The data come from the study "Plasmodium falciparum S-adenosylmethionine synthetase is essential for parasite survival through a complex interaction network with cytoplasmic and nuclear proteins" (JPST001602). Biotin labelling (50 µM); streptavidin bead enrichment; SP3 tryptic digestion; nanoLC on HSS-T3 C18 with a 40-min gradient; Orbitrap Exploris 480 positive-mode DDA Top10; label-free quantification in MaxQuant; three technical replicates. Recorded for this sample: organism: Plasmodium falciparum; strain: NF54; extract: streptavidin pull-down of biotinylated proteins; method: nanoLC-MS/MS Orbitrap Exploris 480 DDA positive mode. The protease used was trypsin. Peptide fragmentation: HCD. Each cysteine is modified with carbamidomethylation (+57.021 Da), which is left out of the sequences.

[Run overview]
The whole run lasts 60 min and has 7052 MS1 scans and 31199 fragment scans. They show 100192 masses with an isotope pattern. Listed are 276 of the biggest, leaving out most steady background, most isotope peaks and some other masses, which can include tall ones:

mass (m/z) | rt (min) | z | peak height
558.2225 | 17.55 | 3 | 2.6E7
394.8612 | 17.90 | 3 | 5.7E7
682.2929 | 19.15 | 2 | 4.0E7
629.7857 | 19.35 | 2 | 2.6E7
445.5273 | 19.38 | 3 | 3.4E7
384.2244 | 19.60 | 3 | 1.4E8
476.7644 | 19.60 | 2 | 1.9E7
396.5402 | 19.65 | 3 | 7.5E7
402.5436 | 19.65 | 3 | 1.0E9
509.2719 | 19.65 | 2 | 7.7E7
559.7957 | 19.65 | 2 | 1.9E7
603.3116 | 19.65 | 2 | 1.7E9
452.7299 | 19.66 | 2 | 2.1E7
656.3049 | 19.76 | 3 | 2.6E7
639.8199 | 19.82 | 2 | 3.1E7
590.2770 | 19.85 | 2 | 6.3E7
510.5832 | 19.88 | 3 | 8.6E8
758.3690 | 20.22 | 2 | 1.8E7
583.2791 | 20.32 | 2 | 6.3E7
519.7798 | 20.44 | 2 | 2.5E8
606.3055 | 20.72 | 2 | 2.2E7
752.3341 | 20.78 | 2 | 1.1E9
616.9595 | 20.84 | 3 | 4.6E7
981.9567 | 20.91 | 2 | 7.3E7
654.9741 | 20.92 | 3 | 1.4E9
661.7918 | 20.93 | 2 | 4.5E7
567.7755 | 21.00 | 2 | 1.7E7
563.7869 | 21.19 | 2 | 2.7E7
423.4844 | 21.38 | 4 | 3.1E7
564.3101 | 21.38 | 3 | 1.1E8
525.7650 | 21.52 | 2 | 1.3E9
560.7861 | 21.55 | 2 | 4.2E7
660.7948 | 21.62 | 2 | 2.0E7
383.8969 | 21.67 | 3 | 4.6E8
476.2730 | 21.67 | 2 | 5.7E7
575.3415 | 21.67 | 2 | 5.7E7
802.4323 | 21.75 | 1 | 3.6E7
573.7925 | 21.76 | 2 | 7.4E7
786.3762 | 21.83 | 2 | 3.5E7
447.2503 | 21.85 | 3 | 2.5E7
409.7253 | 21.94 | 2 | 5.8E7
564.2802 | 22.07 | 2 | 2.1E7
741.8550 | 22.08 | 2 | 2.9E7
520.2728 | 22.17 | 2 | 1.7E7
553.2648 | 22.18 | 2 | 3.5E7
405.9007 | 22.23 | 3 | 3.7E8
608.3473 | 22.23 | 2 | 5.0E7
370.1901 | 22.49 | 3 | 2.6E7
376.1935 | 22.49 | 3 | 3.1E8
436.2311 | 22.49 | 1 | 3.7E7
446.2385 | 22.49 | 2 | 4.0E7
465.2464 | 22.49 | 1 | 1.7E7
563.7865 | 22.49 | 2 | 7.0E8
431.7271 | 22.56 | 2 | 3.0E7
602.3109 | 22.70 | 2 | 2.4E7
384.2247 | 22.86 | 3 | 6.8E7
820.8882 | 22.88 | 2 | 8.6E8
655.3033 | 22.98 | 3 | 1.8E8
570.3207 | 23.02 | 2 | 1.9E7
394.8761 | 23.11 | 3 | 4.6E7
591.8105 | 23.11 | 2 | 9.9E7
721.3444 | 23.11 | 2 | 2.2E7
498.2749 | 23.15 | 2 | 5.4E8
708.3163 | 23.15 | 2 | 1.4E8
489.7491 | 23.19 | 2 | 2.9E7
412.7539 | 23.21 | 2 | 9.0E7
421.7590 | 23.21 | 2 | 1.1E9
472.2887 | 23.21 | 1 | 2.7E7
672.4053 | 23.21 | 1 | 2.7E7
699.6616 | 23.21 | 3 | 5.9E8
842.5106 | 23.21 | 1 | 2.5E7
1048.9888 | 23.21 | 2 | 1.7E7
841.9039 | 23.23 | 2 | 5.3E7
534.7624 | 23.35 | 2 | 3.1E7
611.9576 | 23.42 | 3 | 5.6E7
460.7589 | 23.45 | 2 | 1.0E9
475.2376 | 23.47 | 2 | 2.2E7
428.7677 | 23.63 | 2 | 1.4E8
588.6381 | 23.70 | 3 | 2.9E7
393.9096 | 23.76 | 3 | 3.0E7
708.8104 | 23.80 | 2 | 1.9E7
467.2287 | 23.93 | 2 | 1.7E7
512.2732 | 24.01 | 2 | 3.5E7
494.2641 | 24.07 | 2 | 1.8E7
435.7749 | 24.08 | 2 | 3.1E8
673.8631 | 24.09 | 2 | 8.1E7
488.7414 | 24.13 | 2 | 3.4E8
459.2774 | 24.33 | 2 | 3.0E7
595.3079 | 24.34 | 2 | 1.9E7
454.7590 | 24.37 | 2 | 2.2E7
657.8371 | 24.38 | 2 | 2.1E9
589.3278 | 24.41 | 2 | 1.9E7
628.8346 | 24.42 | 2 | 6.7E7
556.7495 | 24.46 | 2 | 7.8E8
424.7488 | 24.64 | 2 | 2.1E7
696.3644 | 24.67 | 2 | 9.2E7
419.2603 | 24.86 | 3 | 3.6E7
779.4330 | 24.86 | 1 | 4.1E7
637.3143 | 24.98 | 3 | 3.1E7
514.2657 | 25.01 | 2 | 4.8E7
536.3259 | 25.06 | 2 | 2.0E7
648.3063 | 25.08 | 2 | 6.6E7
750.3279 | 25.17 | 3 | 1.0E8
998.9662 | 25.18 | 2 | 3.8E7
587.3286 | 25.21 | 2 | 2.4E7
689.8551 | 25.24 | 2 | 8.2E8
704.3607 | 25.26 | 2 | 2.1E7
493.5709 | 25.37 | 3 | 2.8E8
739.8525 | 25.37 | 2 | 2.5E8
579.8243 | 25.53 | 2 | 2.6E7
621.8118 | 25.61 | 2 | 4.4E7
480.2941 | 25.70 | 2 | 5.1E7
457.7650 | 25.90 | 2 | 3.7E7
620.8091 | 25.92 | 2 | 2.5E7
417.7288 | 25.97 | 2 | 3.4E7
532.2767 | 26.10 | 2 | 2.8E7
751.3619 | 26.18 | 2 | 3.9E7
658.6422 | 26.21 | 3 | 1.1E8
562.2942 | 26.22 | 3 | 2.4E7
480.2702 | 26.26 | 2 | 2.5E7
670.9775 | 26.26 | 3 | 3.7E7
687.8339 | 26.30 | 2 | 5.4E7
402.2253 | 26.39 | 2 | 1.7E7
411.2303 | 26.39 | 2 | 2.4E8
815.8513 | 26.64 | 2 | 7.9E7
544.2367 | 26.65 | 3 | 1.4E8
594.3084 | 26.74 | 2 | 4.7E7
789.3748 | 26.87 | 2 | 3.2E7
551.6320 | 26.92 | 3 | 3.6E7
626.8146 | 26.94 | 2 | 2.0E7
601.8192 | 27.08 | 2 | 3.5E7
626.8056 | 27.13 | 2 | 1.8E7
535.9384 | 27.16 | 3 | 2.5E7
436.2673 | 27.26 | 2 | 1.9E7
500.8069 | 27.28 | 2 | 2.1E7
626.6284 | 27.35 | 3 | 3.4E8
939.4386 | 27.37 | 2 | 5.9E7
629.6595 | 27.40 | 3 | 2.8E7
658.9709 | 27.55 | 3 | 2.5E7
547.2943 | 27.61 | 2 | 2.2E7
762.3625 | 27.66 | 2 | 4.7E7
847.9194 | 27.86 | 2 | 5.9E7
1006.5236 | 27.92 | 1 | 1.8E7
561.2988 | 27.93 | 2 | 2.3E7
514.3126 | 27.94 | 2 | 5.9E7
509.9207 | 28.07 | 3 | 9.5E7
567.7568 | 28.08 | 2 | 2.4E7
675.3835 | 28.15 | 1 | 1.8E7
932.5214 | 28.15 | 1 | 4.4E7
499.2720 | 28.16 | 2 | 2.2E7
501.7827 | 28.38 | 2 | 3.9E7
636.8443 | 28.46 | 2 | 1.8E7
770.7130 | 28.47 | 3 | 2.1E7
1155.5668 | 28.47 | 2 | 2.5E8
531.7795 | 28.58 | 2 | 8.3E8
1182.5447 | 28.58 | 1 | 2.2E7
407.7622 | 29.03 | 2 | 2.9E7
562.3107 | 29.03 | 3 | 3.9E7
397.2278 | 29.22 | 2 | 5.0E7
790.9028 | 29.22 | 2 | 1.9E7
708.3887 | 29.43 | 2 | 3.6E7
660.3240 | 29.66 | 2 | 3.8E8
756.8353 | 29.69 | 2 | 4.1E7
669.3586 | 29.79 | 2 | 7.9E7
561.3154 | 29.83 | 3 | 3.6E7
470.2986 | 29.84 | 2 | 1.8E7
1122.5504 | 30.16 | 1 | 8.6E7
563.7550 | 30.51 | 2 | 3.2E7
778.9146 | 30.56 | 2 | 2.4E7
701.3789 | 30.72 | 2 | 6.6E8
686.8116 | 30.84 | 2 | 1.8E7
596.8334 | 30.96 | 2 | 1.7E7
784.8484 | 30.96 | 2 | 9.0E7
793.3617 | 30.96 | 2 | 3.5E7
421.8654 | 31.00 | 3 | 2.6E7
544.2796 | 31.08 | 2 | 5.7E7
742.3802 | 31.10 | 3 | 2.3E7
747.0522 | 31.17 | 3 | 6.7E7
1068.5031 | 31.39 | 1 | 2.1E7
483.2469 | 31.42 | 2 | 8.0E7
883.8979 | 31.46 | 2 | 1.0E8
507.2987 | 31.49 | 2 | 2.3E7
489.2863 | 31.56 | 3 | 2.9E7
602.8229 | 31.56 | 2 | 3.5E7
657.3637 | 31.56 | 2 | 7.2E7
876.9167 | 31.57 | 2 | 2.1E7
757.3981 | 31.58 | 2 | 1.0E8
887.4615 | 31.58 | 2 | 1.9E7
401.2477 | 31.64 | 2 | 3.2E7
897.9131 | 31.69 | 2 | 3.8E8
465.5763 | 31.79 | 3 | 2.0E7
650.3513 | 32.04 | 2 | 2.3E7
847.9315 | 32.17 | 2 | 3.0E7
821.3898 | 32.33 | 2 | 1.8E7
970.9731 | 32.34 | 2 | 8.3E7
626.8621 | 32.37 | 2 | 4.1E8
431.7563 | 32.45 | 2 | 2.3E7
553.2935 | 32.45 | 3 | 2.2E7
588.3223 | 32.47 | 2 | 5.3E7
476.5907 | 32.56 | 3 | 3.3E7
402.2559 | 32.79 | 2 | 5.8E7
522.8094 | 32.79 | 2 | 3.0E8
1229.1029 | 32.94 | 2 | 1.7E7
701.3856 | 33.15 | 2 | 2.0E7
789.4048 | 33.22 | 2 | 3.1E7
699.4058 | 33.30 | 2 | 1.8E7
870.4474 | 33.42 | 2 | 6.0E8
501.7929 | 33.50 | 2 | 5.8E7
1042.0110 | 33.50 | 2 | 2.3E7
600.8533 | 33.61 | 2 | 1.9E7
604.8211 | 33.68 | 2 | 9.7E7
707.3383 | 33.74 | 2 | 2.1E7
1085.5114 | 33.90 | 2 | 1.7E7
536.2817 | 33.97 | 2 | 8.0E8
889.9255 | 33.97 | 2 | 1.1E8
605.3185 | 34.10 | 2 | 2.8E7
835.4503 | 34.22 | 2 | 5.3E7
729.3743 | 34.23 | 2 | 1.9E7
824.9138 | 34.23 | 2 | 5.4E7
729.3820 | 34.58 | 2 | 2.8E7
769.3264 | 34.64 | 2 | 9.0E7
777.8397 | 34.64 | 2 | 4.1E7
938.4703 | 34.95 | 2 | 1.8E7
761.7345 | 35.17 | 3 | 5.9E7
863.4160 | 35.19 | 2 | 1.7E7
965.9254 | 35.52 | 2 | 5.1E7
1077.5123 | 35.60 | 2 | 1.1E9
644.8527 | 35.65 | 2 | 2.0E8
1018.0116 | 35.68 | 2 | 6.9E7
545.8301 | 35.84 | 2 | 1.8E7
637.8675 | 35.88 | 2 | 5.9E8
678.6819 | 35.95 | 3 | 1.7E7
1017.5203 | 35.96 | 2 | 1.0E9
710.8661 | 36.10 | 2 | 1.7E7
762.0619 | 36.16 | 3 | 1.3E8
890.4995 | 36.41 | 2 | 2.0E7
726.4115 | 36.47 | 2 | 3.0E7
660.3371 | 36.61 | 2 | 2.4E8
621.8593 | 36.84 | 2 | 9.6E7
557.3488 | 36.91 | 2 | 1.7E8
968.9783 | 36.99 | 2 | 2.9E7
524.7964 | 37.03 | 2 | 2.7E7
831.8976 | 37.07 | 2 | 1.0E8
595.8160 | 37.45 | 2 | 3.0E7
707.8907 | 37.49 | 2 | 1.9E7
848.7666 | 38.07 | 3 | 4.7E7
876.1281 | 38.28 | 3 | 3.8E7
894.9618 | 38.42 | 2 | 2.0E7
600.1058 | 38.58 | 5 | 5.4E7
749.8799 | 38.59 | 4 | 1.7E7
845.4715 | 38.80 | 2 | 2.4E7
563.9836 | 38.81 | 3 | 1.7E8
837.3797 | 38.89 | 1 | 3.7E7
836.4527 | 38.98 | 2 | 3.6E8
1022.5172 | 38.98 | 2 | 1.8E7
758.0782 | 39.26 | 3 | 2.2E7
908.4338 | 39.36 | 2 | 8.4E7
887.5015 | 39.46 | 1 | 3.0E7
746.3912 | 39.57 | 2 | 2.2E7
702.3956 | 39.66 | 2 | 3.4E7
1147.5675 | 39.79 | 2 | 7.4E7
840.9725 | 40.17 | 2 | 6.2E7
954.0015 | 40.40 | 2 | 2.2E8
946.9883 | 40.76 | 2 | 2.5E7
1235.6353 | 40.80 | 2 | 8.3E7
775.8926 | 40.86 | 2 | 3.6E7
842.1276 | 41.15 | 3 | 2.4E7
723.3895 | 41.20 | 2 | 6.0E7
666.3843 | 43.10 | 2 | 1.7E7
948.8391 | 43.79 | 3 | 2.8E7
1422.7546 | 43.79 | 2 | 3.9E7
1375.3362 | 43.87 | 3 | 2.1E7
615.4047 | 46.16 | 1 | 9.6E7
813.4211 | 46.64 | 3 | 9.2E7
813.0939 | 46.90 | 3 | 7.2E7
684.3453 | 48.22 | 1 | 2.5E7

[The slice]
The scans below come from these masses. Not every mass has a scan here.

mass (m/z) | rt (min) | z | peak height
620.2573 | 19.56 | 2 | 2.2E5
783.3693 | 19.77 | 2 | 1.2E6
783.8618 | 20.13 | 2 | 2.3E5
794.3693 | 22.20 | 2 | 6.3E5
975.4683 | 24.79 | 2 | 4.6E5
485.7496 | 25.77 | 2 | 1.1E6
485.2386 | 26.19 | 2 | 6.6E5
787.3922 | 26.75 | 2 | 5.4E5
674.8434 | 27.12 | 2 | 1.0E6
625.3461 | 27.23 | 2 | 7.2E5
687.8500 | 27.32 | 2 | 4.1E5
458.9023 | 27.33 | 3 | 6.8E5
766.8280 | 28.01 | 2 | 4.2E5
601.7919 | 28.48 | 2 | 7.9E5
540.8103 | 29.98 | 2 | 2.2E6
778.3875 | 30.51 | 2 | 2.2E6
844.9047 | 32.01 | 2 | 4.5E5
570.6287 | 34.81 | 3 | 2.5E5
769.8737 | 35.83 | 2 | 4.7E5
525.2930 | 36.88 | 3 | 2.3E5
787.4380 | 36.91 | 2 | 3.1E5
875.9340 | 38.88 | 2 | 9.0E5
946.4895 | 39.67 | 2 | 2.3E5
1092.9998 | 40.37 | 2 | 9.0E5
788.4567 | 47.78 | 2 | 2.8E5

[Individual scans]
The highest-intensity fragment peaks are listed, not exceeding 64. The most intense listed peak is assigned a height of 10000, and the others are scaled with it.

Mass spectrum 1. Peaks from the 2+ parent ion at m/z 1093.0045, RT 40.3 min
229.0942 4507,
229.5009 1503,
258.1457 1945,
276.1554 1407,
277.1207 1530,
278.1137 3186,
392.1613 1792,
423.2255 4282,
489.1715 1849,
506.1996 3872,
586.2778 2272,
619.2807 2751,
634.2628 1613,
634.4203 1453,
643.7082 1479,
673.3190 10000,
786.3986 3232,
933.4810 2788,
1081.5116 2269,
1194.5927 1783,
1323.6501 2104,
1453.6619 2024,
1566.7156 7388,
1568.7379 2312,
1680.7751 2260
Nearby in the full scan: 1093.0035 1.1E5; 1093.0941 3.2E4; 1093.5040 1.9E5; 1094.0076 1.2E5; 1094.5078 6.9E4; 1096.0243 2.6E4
Ions assigned:
  276.1554 y2 +EK
  423.2255 y3 +F
  586.2778 y4 +Y
  673.3190 y5 +S
  786.3986 y6 +I
  933.4810 y7 +F
  1194.5927 y9 +NF
  1323.6501 y10 +E
  1566.7156 y12 +NE
  278.1137 b2 +YN
  392.1613 b3 +N
  506.1996 b4 +N
  619.2807 b5 +I
  258.1457 y2-H2O
  489.1715 b4-NH3
  229.0942 int NN
  277.1207 int FE
Best hit: YNNNINEENFFISYFEK
Assignment confidence: 99%

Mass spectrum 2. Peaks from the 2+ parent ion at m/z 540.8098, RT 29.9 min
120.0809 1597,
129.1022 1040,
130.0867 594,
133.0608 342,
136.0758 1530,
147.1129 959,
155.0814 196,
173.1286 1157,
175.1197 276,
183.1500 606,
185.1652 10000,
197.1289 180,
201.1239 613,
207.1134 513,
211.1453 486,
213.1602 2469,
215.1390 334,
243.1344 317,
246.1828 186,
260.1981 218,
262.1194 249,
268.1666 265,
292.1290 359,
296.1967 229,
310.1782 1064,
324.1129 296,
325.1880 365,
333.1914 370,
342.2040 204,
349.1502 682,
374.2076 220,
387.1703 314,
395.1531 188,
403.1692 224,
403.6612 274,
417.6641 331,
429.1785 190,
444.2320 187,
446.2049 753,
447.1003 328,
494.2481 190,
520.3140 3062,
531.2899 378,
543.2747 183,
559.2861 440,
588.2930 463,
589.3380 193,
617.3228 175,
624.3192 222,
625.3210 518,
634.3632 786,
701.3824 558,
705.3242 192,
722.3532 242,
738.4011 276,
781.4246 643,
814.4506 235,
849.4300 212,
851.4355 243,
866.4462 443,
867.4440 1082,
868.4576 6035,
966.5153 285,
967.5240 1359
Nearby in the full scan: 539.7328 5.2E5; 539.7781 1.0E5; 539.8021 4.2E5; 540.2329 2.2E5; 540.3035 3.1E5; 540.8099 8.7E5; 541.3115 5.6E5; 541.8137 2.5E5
Ions assigned:
  147.1129 y1 +K
  310.1782 y2 +Y
  520.3140 y4 +PI
  634.3632 y5 +N
  781.4246 y6 +F
  868.4576 y7 +S
  967.5240 y8 +V
  213.1602 b2 +IV
  129.1022 y1-H2O
  130.0867 y1-NH3
  851.4355 y7-NH3
  185.1652 a2
  183.1500 int PI-CO
  211.1453 int PI
  262.1194 int FN
  325.1880 int NPI
  349.1502 int SFN
  374.2076 int PIY
  446.2049 int SFNP
  120.0809 F immonium
  136.0758 Y immonium
Best hit: IVSFNPIYK
Assignment confidence: 99%

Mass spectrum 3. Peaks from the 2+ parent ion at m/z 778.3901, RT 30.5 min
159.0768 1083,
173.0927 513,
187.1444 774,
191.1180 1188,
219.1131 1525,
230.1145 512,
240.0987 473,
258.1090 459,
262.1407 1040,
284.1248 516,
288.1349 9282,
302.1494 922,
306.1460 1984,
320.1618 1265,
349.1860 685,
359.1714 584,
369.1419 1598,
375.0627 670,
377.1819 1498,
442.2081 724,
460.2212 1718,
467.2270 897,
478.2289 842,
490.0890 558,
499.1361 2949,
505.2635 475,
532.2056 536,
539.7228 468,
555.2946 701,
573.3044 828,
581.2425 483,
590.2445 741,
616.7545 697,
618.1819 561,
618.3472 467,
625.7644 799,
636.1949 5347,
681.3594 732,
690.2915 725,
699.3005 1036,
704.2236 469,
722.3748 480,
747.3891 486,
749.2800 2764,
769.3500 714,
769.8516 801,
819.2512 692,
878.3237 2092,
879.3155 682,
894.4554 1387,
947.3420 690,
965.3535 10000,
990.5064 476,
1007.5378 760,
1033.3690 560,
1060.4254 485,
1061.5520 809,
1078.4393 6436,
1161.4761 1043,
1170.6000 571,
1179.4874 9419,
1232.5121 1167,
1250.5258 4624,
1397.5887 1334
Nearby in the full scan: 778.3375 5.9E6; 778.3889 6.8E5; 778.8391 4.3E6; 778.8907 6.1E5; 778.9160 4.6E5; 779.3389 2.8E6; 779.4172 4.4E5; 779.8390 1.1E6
Ions assigned:
  505.2635 y4
  618.3472 y5 +I
  747.3891 y6 +E
  894.4554 y7 +F
  1007.5378 y8 +L
  1170.6000 y9 +Y
  258.1090 b2 +QE
  990.5064 y8-NH3
  240.0987 b2-H2O
  369.1419 b3-NH3
  532.2056 b4-NH3
  230.1145 a2
Best hit: QEQYLFEIQTEK
Assignment confidence: 90%

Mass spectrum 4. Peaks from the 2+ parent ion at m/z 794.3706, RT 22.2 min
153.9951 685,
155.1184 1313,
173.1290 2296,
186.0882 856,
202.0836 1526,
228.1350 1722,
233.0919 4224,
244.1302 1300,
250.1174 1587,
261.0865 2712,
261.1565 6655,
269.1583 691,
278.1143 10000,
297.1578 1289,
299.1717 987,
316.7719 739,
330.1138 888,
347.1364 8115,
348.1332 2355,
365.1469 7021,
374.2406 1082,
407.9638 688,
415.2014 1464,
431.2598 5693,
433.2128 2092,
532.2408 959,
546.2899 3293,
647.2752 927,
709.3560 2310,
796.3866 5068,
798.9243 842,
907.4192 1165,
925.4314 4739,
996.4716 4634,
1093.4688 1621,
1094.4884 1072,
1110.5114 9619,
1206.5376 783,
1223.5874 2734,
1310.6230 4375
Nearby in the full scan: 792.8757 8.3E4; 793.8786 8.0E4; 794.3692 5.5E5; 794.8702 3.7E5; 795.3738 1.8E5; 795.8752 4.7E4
Ions assigned:
  261.1565 y2 +NK
  374.2406 y3 +I
  431.2598 y4 +G
  546.2899 y5 +D
  709.3560 y6 +Y
  796.3866 y7 +S
  925.4314 y8 +E
  996.4716 y9 +A
  1110.5114 y10 +N
  1223.5874 y11 +I
  1310.6230 y12 +S
  278.1143 b2 +YN
  365.1469 b3 +S
  244.1302 y2-NH3
  907.4192 y8-H2O
  261.0865 b2-NH3
  347.1364 b3-H2O
  250.1174 a2
  186.0882 int NA
  202.0836 int NS
  228.1350 int IN
  299.1717 int INA
Best hit: YNSINAESYDGINK
Assignment confidence: 99%

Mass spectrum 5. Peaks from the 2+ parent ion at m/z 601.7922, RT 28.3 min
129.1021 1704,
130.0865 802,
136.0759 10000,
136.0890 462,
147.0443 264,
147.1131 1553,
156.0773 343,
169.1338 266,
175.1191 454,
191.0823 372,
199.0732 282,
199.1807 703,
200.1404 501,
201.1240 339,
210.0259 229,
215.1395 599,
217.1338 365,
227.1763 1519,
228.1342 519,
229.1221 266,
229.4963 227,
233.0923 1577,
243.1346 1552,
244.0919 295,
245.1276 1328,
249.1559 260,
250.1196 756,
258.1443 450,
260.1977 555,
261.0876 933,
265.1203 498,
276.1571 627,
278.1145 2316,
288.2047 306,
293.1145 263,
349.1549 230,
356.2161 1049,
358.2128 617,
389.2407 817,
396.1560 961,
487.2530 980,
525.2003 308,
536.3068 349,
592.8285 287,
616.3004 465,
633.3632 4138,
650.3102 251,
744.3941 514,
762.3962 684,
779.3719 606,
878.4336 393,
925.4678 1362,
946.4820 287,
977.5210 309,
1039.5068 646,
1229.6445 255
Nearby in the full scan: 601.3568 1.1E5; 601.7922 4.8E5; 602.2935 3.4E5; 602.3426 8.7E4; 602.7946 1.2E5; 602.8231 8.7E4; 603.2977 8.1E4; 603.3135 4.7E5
Ions assigned:
  147.1131 y1 +K
  276.1571 y2 +E
  389.2407 y3 +L
  536.3068 y4 +F
  633.3632 y5 +P
  762.3962 y6 +E
  925.4678 y7 +Y
  1039.5068 y8 +N
  278.1145 b2 +YN
  129.1021 y1-H2O
  130.0865 y1-NH3
  258.1443 y2-H2O
  744.3941 y6-H2O
  261.0876 b2-NH3
  250.1196 a2
  215.1395 int LE-CO
  217.1338 int PF-CO
  243.1346 int LE
  245.1276 int PF
  265.1203 int YE-CO
  293.1145 int YE
  358.2128 int PFL
  487.2530 int EPFL
  136.0759 Y immonium
Best hit: YNYEPFLEK
Assignment confidence: 99%

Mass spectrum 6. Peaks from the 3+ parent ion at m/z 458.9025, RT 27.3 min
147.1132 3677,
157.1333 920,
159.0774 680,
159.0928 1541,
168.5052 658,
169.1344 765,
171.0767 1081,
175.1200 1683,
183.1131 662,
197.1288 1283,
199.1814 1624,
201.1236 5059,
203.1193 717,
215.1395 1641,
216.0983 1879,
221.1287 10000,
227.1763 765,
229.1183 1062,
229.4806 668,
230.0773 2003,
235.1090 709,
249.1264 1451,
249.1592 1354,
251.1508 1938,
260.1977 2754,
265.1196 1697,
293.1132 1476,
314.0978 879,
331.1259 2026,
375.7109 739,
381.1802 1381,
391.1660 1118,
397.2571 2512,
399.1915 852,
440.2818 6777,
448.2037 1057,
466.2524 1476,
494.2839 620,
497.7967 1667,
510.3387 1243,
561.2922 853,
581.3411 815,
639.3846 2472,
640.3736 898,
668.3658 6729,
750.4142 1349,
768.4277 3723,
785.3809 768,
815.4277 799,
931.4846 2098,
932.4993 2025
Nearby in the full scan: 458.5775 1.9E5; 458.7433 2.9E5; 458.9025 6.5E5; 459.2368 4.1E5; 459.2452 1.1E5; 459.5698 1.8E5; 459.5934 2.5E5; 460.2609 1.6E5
Ions assigned:
  147.1132 y1 +K
  260.1977 y2 +L
  397.2571 y3 +H
  510.3387 y4 +I
  639.3846 y5 +E
  768.4277 y6 +E
  931.4846 y7 +Y
  466.2524 y7++
  216.0983 b2 +TN
  331.1259 b3 +D
  750.4142 y6-H2O
  375.7109 y6-H2O++
  314.0978 b3-NH3
Best hit: TNDIYEEIHLK
Assignment confidence: 99%

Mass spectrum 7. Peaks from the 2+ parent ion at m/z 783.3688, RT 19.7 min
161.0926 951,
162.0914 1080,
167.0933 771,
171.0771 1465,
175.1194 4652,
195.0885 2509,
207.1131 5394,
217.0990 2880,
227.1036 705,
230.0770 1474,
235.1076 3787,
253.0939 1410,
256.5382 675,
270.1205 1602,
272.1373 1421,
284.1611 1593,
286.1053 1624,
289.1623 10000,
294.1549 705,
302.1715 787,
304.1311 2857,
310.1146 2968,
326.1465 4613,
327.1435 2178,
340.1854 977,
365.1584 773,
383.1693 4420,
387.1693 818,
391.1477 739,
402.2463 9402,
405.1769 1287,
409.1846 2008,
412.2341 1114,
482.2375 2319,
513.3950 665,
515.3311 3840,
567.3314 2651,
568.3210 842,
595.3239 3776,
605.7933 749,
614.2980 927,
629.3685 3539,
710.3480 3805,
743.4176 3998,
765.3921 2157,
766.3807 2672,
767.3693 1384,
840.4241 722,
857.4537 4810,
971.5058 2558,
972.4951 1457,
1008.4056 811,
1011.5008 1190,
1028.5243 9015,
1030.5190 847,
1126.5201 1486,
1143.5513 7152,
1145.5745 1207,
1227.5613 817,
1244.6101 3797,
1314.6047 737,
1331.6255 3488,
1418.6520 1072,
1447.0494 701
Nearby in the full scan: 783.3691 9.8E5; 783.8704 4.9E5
Ions assigned:
  175.1194 y1 +R
  289.1623 y2 +N
  402.2463 y3 +I
  515.3311 y4 +I
  629.3685 y5 +N
  743.4176 y6 +N
  857.4537 y7 +N
  971.5058 y8 +N
  1028.5243 y9 +G
  1143.5513 y10 +D
  1244.6101 y11 +T
  1331.6255 y12 +S
  1418.6520 y13 +S
  235.1076 b2 +FS
  272.1373 y2-NH3
  840.4241 y7-NH3
  1011.5008 y9-NH3
  1126.5201 y10-NH3
  1227.5613 y11-NH3
  1314.6047 y12-NH3
  217.0990 b2-H2O
  304.1311 b3-H2O
  405.1769 b4-H2O
  207.1131 a2
  391.1477 int SSTD
Best hit: FSSTDGNNNNIINR
Assignment confidence: 99%

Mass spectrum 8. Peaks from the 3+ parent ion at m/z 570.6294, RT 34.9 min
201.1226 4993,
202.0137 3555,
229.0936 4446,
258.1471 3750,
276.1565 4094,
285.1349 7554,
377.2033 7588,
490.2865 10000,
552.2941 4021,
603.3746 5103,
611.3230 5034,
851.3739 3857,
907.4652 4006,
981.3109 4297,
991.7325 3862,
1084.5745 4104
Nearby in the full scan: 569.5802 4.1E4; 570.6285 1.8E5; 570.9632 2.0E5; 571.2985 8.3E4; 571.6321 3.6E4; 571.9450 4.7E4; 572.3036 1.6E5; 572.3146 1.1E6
Ions assigned:
  276.1565 y2 +EK
  377.2033 y3 +T
  490.2865 y4 +I
  603.3746 y5 +L
  1084.5745 y9
  611.3230 y10++ +H
  229.0936 b2 +NN
  258.1471 y2-H2O
  285.1349 int FH
Best hit: NNLFHFGNYLITEK
Assignment confidence: 99%

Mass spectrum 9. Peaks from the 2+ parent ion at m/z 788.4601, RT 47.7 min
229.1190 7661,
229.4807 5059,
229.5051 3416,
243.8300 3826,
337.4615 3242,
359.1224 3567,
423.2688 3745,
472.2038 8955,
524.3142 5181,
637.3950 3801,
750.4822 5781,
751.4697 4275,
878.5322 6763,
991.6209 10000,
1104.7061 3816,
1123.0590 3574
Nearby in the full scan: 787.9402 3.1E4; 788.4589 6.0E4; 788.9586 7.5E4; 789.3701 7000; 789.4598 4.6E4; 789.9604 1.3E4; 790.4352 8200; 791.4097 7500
Ions assigned:
  524.3142 y4
  637.3950 y5 +L
  750.4822 y6 +I
  878.5322 y7 +Q
  991.6209 y8 +I
  1104.7061 y9 +L
  229.1190 b2 +ID
  472.2038 b4 +NE
  359.1224 int DNE
Best hit: IDNELIQILTYLK
Assignment confidence: 90%

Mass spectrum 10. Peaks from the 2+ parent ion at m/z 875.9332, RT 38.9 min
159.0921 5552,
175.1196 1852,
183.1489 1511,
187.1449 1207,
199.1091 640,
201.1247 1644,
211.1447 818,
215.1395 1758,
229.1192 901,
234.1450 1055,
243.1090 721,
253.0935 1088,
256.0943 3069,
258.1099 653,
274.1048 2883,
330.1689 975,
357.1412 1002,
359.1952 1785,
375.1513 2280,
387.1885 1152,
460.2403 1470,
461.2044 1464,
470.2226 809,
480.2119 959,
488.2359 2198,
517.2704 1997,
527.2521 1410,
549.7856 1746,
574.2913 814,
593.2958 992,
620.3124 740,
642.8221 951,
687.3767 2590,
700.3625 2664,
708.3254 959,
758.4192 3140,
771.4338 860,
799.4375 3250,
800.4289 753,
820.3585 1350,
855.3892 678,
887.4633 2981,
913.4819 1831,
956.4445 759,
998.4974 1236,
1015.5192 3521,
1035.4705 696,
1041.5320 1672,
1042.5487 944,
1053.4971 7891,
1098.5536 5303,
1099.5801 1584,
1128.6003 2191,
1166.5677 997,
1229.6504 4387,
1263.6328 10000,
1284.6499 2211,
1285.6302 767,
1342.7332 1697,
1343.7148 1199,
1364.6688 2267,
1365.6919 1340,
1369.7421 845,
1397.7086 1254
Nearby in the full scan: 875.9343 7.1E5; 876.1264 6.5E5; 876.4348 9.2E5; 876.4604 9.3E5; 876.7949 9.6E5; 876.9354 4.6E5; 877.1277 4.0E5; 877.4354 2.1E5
Ions assigned:
  234.1450 y2 +SK
  480.2119 y4 +MD
  593.2958 y5 +I
  708.3254 y6 +D
  855.3892 y7 +F
  956.4445 y8 +T
  1053.4971 y9 +P
  527.2521 y9++
  1166.5677 y10 +L
  1263.6328 y11 +P
  1364.6688 y12 +T
  274.1048 b3 +GTD
  387.1885 b4 +I
  488.2359 b5 +T
  1035.4705 y9-H2O
  256.0943 b3-H2O
  470.2226 b5-H2O
  359.1952 a4
  460.2403 a5
  330.1689 int TDI
  461.2044 int PTFD
  574.2913 int PTFDI
Best hit: GTDITPLPTFDIMDSK
Assignment confidence: 99%
Probable second peptide in the scan: RVEESVVNQGWITLQEAGINLDR, charge 3, m/z 876.13; its peaks: y1 175.1196, y4 517.2704, y6 687.3767, b6 700.3625, y7 758.4192, b7 799.4375, y8 887.4633, b8 913.4819, y9 1015.5192, b9 1041.5320, b10 1098.5536, y10 1128.6003, y11 1229.6504, y12 1342.7332

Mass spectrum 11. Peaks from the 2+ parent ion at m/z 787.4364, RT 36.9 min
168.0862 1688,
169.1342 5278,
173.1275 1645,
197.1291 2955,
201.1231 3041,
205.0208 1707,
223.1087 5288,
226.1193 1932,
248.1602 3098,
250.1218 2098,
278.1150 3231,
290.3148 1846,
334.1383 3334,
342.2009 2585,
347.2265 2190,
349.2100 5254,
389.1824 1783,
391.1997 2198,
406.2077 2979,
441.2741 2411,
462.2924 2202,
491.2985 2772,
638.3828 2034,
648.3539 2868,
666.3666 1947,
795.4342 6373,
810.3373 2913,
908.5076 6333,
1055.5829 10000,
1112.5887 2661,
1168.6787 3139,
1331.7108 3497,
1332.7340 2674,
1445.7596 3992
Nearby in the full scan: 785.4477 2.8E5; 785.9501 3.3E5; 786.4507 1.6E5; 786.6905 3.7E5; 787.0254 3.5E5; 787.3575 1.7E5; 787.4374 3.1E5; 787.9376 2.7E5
Ions assigned:
  248.1602 y2 +TK
  349.2100 y3 +T
  462.2924 y4 +I
  648.3539 y6 +GE
  795.4342 y7 +F
  908.5076 y8 +I
  1055.5829 y9 +F
  1168.6787 y10 +I
  1331.7108 y11 +Y
  1445.7596 y12 +N
  406.2077 b3 +KNY
  666.3666 b5 +IF
  1112.5887 b9
  226.1193 b2-NH3
  389.1824 b3-NH3
  278.1150 int NY
  334.1383 int FGE
  391.1997 int NYI
Best hit: KNYIFIFGEITTK
Assignment confidence: 99%

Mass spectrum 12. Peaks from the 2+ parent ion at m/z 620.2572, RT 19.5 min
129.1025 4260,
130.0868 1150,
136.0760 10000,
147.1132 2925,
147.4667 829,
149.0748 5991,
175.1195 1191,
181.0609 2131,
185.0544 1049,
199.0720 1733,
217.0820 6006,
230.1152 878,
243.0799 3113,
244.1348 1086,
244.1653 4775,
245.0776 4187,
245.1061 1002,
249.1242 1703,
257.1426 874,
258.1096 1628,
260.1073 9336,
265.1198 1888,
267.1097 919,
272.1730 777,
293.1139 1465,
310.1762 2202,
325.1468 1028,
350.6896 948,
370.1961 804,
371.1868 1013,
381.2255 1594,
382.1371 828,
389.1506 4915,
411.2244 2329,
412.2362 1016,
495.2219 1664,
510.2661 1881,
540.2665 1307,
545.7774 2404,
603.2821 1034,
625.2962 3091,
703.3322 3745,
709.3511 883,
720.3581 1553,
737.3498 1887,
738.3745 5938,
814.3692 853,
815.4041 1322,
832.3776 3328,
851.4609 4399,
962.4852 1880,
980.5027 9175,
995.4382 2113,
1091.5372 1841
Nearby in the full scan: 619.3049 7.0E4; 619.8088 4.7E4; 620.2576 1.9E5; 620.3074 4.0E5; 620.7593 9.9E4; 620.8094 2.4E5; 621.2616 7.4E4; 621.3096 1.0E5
Ions assigned:
  147.1132 y1 +K
  310.1762 y2 +Y
  411.2244 y3 +T
  540.2665 y4 +E
  703.3322 y5 +Y
  832.3776 y6 +E
  995.4382 y7 +Y
  245.0776 b2 +DE
  129.1025 y1-H2O
  130.0868 y1-NH3
  814.3692 y6-H2O
  217.0820 a2
  136.0760 Y immonium
Best hit: DEYEYETYK
Assignment confidence: 99%
Probable second peptide in the scan: MQEIIDEHPK, charge 2, m/z 620.31; its peaks: y2 244.1653, b2 260.1073, y3 381.2255, b3 389.1506, y4 510.2661, y5 625.2962, y6 738.3745, y7 851.4609, y8 980.5027

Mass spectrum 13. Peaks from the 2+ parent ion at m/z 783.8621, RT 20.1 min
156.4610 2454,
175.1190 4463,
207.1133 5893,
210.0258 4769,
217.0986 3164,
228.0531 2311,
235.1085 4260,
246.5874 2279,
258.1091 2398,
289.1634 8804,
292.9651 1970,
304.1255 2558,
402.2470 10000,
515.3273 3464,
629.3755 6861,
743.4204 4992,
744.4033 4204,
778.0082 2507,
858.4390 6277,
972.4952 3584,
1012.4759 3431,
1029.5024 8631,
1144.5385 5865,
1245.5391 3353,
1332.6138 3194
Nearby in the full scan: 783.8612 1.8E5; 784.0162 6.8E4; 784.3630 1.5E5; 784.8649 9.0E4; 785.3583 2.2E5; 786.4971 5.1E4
Compared with scan 7, the neutral mass is about 0.99 Da heavier. Recurring here: scan 7's b2, y1, y2, y3, y4 and y5. Moved by the same mass: that scan's y6 to 744.4033, y7 to 858.4390, y8 to 972.4952, y9 to 1029.5024, y10 to 1144.5385.
Ions assigned:
  175.1190 y1 +R
  289.1634 y2 +N
  402.2470 y3 +I
  515.3273 y4 +I
  629.3755 y5 +N
  744.4033 y6 +N(+0.98)
  858.4390 y7 +N
  972.4952 y8 +N
  1029.5024 y9 +G
  1144.5385 y10 +D
  1332.6138 y12 +ST
  235.1085 b2 +FS
  1012.4759 y9-NH3
  217.0986 b2-H2O
  304.1255 b3-H2O
  207.1133 a2
Best hit: FSSTDGNNN(+0.98)NIINR
Assignment confidence: 70%
Runners-up: FSSTDGNN(+0.98)NNIINR [25%]

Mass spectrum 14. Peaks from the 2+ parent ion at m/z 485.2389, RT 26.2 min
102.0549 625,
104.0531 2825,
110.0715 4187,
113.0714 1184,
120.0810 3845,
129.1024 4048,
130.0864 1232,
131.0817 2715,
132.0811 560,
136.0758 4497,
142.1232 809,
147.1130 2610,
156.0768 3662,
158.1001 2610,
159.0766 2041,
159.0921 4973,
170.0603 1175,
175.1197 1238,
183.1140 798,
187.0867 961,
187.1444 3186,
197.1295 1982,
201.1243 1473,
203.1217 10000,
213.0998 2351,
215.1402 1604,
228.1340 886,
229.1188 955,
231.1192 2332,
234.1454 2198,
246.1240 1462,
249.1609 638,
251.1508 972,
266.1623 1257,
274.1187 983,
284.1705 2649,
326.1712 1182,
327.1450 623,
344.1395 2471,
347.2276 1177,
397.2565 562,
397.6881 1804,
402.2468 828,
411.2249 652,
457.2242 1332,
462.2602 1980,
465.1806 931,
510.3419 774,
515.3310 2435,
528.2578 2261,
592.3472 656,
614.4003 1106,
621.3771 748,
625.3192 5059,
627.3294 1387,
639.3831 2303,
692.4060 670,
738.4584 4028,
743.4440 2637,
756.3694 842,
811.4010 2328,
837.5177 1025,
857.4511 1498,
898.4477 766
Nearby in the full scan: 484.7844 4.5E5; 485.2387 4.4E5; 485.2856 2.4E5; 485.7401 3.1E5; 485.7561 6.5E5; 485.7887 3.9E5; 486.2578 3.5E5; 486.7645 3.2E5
Ions assigned:
  147.1130 y1 +K
  234.1454 y2 +S
  347.2276 y3 +L
  462.2602 y4 +D
  625.3192 y5 +Y
  811.4010 y6 +W
  159.0766 b2 +AS
  129.1024 y1-H2O
  130.0864 y1-NH3
  397.6881 y6-NH3++
  327.1450 b3-H2O
  131.0817 a2
  465.1806 int WYD
  136.0758 Y immonium
  159.0921 W immonium
Best hit: ASWYDLSK
Assignment confidence: 99%

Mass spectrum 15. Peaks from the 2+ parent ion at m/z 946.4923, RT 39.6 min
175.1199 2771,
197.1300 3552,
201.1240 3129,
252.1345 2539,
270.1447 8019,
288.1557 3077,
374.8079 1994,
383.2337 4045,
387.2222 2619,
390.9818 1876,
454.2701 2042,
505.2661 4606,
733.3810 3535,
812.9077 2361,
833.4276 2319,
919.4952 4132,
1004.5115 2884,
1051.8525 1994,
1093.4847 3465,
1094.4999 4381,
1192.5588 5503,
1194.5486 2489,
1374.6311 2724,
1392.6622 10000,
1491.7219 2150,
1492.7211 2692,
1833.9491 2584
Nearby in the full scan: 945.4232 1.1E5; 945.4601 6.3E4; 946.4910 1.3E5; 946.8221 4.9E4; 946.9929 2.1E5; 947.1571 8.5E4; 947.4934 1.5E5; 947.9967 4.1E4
Ions assigned:
  505.2661 y4
  733.3810 y6 +DI
  1093.4847 y9 +DNM
  1192.5588 y10 +V
  1392.6622 y12 +SL
  1491.7219 y13 +V
  201.1240 b2 +IS
  288.1557 b3 +S
  1374.6311 y12-H2O
  270.1447 b3-H2O
  383.2337 b4-H2O
  387.2222 int SSLV
  1492.7211 y13 M+1
Best hit: ISSLVSLVDNMDITQEK
Assignment confidence: 99%

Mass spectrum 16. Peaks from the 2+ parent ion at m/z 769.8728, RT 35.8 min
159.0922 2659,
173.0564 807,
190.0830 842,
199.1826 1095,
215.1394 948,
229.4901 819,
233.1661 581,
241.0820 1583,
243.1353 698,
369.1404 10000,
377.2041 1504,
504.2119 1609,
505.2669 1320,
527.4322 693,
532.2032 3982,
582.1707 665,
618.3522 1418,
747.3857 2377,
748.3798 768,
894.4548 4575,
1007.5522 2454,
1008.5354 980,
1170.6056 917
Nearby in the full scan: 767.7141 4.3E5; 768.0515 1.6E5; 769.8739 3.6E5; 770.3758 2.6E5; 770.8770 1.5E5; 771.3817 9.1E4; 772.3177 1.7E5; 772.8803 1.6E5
Relative to scan 3, the neutral mass is about 17.03 Da lighter. Shared peaks include scan 3's y4, y5, y6, y7, y8 and y9. Shifted by that mass: scan 3's b2 to 241.0820.
Ions assigned:
  377.2041 y3 +TEK
  505.2669 y4 +Q
  618.3522 y5 +I
  747.3857 y6 +E
  894.4548 y7 +F
  1007.5522 y8 +L
  1170.6056 y9 +Y
  241.0820 b2 +(-17.03)-QE
  369.1404 b3 +Q
  532.2032 b4 +Y
  504.2119 a4
  215.1394 int EI-CO
  243.1353 int EI
Best hit: (-17.03)-QEQYLFEIQTEK
Assignment confidence: 99%

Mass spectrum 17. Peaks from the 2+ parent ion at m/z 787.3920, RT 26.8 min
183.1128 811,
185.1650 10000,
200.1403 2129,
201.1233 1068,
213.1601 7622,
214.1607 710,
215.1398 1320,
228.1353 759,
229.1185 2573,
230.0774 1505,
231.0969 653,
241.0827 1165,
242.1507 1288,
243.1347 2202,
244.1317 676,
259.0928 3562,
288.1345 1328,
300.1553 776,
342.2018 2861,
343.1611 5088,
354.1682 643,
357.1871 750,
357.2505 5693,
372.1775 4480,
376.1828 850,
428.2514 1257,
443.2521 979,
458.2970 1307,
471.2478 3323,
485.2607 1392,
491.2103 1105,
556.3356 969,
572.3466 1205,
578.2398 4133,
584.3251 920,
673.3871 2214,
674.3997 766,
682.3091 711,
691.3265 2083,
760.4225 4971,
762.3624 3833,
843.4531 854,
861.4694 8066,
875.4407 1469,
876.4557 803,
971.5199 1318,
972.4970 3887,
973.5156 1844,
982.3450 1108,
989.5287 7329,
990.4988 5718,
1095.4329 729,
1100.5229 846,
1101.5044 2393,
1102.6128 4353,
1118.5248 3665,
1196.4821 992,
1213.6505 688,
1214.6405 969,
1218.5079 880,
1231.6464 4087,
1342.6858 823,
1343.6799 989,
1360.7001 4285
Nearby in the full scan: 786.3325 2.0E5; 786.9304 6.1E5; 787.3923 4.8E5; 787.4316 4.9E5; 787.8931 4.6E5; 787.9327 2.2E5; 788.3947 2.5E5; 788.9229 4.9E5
Ions assigned:
  376.1828 y3 +NDK
  491.2103 y4 +D
  578.2398 y5 +S
  691.3265 y6 +I
  762.3624 y7 +A
  875.4407 y8 +I
  1118.5248 y10 +QD
  229.1185 b2 +ID
  343.1611 b3 +N
  244.1317 y2-H2O
  1100.5229 y10-H2O
  1101.5044 y10-NH3
  682.3091 b6-NH3
  201.1233 a2
  300.1553 int DIA
Best hit: IDNIQDIAISDNDK
Assignment confidence: 99%
Probable second peptide in the scan: VLEELQTSTNTPLK, charge 2, m/z 786.93; its peaks: b2 213.1601, b3 342.2018, y3 357.2505, y4 458.2970, b4 471.2478, b5 584.3251, y6 673.3871, y7 760.4225, y8 861.4694, y9 989.5287, y10 1102.6128, y11 1231.6464, y12 1360.7001

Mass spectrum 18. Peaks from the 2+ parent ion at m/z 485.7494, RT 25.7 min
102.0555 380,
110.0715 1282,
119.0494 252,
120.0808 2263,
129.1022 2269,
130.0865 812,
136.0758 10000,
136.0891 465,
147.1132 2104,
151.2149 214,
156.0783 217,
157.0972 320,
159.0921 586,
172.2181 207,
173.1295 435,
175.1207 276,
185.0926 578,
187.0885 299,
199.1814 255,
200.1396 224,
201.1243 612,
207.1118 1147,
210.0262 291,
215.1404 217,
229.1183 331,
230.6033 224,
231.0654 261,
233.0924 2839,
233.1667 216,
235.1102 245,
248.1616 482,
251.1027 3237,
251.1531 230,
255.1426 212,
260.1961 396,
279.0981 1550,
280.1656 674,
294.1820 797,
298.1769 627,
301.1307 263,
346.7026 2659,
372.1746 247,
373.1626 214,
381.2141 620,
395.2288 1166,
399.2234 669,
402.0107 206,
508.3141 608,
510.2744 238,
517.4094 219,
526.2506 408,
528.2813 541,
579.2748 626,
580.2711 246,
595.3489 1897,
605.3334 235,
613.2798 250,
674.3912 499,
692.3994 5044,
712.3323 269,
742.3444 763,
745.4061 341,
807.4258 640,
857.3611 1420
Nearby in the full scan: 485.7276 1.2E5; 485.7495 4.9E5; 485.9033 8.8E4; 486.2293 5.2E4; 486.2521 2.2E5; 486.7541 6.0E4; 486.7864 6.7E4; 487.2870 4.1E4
Ions assigned:
  147.1132 y1 +K
  294.1820 y2 +F
  395.2288 y3 +T
  508.3141 y4 +L
  595.3489 y5 +S
  298.1769 y5++
  692.3994 y6 +P
  346.7026 y6++
  807.4258 y7 +D
  279.0981 b2 +YD
  129.1022 y1-H2O
  130.0865 y1-NH3
  674.3912 y6-H2O
  251.1027 a2
  157.0972 int PS-CO
  173.1295 int SL-CO
  185.0926 int PS
  201.1243 int SL
  215.1404 int LT
  399.2234 int PSLT
  120.0808 F immonium
  136.0758 Y immonium
Best hit: YDPSLTFK
Assignment confidence: 99%

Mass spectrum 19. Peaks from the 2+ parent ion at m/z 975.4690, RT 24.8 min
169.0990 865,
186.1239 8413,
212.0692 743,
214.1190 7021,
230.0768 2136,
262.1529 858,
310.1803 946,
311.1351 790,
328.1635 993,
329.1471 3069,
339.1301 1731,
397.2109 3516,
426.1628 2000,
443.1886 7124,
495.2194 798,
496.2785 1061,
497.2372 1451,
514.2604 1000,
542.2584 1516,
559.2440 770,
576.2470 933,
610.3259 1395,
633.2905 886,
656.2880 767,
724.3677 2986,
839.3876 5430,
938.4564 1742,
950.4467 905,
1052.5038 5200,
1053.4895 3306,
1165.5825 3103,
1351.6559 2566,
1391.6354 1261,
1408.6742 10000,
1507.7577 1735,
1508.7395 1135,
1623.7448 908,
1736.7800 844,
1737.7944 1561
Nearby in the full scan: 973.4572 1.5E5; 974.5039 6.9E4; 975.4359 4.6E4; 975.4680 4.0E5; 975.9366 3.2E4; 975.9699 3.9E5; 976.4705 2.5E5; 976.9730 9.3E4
Ions assigned:
  310.1803 y2 +YK
  397.2109 y3 +S
  496.2785 y4 +V
  610.3259 y5 +N
  724.3677 y6 +N
  839.3876 y7 +D
  938.4564 y8 +V
  1052.5038 y9 +N
  1165.5825 y10 +I
  1351.6559 y12 +GE
  1408.6742 y13 +G
  1507.7577 y14 +V
  1736.7800 y16 +ND
  214.1190 b2 +NV
  328.1635 b3 +N
  443.1886 b4 +D
  542.2584 b5 +V
  656.2880 b7 +GG
  1391.6354 y13-NH3
  311.1351 b3-NH3
  426.1628 b4-NH3
  1623.7448 b16-NH3
  186.1239 a2
  514.2604 a5
  230.0768 int ND
  329.1471 int VND
  1737.7944 y16 M+1
Best hit: NVNDVGGEINVDNNVSYK
Assignment confidence: 99%

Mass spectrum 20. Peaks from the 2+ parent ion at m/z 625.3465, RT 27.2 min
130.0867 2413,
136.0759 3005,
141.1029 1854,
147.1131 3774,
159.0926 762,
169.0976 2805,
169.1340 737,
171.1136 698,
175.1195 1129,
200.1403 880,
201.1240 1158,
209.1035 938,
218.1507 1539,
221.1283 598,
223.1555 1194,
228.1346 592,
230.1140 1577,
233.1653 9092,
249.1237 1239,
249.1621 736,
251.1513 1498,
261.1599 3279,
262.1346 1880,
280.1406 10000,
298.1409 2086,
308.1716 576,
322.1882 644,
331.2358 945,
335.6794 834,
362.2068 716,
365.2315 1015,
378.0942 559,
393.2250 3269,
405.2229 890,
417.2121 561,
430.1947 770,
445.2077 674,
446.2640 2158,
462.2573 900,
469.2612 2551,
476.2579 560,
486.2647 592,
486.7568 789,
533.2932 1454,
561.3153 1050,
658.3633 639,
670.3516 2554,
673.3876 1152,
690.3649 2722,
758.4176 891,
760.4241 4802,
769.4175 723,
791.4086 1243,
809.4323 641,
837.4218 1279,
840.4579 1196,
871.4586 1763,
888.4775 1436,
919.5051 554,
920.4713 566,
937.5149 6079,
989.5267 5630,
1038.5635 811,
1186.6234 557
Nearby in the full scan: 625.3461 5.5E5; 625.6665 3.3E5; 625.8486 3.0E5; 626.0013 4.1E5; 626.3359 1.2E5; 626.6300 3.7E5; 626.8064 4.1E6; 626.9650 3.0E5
Ions assigned:
  147.1131 y1 +K
  218.1507 y2 +A
  331.2358 y3 +I
  446.2640 y4 +D
  673.3876 y6 +NI
  760.4241 y7 +S
  888.4775 y8 +Q
  989.5267 y9 +T
  261.1599 b2 +FL
  362.2068 b3 +T
  130.0867 y1-NH3
  200.1403 y2-H2O
  201.1240 y2-NH3
  871.4586 y8-NH3
  486.2647 y9-H2O++
  486.7568 y9-NH3++
  233.1653 a2
  430.1947 int SNID
Best hit: FLTQSNIDIAK
Assignment confidence: 99%

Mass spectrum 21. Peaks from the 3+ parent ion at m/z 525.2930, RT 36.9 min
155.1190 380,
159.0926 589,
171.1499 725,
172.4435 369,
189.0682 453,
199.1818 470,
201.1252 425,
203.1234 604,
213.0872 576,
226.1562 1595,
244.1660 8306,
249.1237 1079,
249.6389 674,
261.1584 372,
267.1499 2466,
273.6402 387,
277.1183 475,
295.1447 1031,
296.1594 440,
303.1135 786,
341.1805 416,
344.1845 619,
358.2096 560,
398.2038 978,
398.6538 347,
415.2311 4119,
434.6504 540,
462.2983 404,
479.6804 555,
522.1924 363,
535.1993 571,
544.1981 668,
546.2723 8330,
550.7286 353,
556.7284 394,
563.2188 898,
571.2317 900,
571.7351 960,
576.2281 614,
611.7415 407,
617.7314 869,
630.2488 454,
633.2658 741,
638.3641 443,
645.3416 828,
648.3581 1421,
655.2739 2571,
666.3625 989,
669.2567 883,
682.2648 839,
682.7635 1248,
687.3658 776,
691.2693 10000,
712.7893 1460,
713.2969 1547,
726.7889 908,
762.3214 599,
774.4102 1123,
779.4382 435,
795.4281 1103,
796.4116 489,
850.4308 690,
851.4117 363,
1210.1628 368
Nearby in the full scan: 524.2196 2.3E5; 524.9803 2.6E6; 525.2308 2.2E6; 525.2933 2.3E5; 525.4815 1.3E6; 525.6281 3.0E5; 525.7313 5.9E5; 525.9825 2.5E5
The same neutral mass as scan 11, at another charge and at about the same time. Shared peaks include scan 11's b5, y4, y6 and y7.
Ions assigned:
  462.2983 y4
  648.3581 y6 +GE
  795.4281 y7 +F
  666.3625 b5
  638.3641 a5
Best hit: KNYIFIFGEITTK
Assignment confidence: 90%

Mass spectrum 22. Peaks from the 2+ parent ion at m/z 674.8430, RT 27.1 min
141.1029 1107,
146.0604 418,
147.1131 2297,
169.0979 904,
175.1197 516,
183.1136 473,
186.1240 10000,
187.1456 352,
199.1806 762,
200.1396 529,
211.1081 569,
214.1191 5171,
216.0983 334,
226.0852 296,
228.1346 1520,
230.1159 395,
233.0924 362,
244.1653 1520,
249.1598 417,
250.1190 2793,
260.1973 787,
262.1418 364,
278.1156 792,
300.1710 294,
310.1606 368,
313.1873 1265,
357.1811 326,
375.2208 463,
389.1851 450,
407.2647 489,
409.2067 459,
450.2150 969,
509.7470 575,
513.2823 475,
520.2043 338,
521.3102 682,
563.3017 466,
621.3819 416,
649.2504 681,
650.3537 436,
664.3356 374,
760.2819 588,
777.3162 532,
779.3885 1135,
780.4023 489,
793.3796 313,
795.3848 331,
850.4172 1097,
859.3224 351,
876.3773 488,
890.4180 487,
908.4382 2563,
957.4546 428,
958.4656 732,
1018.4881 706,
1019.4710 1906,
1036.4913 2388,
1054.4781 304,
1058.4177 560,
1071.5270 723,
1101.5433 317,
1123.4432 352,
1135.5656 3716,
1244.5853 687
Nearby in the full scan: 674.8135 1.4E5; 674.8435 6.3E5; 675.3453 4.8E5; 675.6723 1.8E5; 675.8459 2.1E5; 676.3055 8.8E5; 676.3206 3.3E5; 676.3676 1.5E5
Ions assigned:
  147.1131 y1 +K
  260.1973 y2 +I
  407.2647 y3 +F
  521.3102 y4 +N
  650.3537 y5 +E
  779.3885 y6 +E
  908.4382 y7 +E
  1036.4913 y8 +Q
  1135.5656 y9 +V
  214.1191 b2 +NV
  313.1873 b3 +V
  1018.4881 y8-H2O
  1019.4710 y8-NH3
  509.7470 y8-H2O++
  186.1240 a2
  200.1396 int VQ-CO
  228.1346 int VQ
  520.2043 int EENF
Best hit: NVVQEEENFIK
Assignment confidence: 99%

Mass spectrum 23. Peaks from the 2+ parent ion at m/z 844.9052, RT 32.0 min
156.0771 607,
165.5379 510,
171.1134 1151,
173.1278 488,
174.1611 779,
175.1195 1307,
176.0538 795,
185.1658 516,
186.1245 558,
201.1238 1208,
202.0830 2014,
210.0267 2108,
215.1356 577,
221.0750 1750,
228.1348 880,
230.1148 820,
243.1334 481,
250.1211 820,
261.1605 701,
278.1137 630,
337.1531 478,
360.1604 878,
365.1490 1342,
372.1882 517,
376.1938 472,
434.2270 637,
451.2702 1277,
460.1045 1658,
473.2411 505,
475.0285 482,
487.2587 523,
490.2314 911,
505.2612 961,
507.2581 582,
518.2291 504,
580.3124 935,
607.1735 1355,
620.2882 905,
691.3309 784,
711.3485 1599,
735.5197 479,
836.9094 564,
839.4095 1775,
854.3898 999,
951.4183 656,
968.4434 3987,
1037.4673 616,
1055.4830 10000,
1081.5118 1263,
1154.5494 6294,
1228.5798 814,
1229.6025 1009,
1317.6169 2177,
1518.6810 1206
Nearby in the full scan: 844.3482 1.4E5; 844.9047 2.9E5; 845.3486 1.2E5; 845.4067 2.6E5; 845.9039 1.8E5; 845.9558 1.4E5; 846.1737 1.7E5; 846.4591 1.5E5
Ions assigned:
  175.1195 y1 +R
  451.2702 y3 +YI
  580.3124 y4 +E
  711.3485 y5 +M
  839.4095 y6 +Q
  968.4434 y7 +E
  1055.4830 y8 +S
  1154.5494 y9 +V
  1317.6169 y10 +Y
  1518.6810 y12 +SN
  171.1134 b2 +GI
  372.1882 b4 +SN
  951.4183 y7-NH3
  1037.4673 y8-H2O
  518.2291 b5-NH3
  173.1278 int IS-CO
  201.1238 int IS
  202.0830 int SN
  250.1211 int NY-CO
  278.1137 int NY
  365.1490 int SNY
Best hit: GISNYVSEQMEYIR
Assignment confidence: 99%

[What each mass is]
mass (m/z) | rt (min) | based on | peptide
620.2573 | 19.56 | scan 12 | DEYEYETYK
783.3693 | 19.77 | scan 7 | FSSTDGNNNNIINR
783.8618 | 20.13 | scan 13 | FSSTDGNNN(+0.98)NIINR (site uncertain)
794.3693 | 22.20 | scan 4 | YNSINAESYDGINK
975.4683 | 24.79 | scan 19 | NVNDVGGEINVDNNVSYK
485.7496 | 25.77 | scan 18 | YDPSLTFK
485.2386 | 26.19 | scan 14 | ASWYDLSK
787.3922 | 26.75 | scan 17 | IDNIQDIAISDNDK
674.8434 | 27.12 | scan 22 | NVVQEEENFIK
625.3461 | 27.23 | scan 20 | FLTQSNIDIAK
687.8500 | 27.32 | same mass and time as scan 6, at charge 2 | TNDIYEEIHLK
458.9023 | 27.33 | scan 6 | TNDIYEEIHLK
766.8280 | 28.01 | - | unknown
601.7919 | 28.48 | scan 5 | YNYEPFLEK
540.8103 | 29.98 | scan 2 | IVSFNPIYK
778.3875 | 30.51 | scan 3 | QEQYLFEIQTEK
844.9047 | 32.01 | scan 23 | GISNYVSEQMEYIR
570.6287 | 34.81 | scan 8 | NNLFHFGNYLITEK
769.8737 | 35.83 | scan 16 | (-17.03)-QEQYLFEIQTEK
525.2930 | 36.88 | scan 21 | KNYIFIFGEITTK
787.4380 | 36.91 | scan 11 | KNYIFIFGEITTK
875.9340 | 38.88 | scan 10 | GTDITPLPTFDIMDSK
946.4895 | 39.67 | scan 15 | ISSLVSLVDNMDITQEK
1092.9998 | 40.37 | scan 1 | YNNNINEENFFISYFEK
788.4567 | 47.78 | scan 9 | IDNELIQILTYLK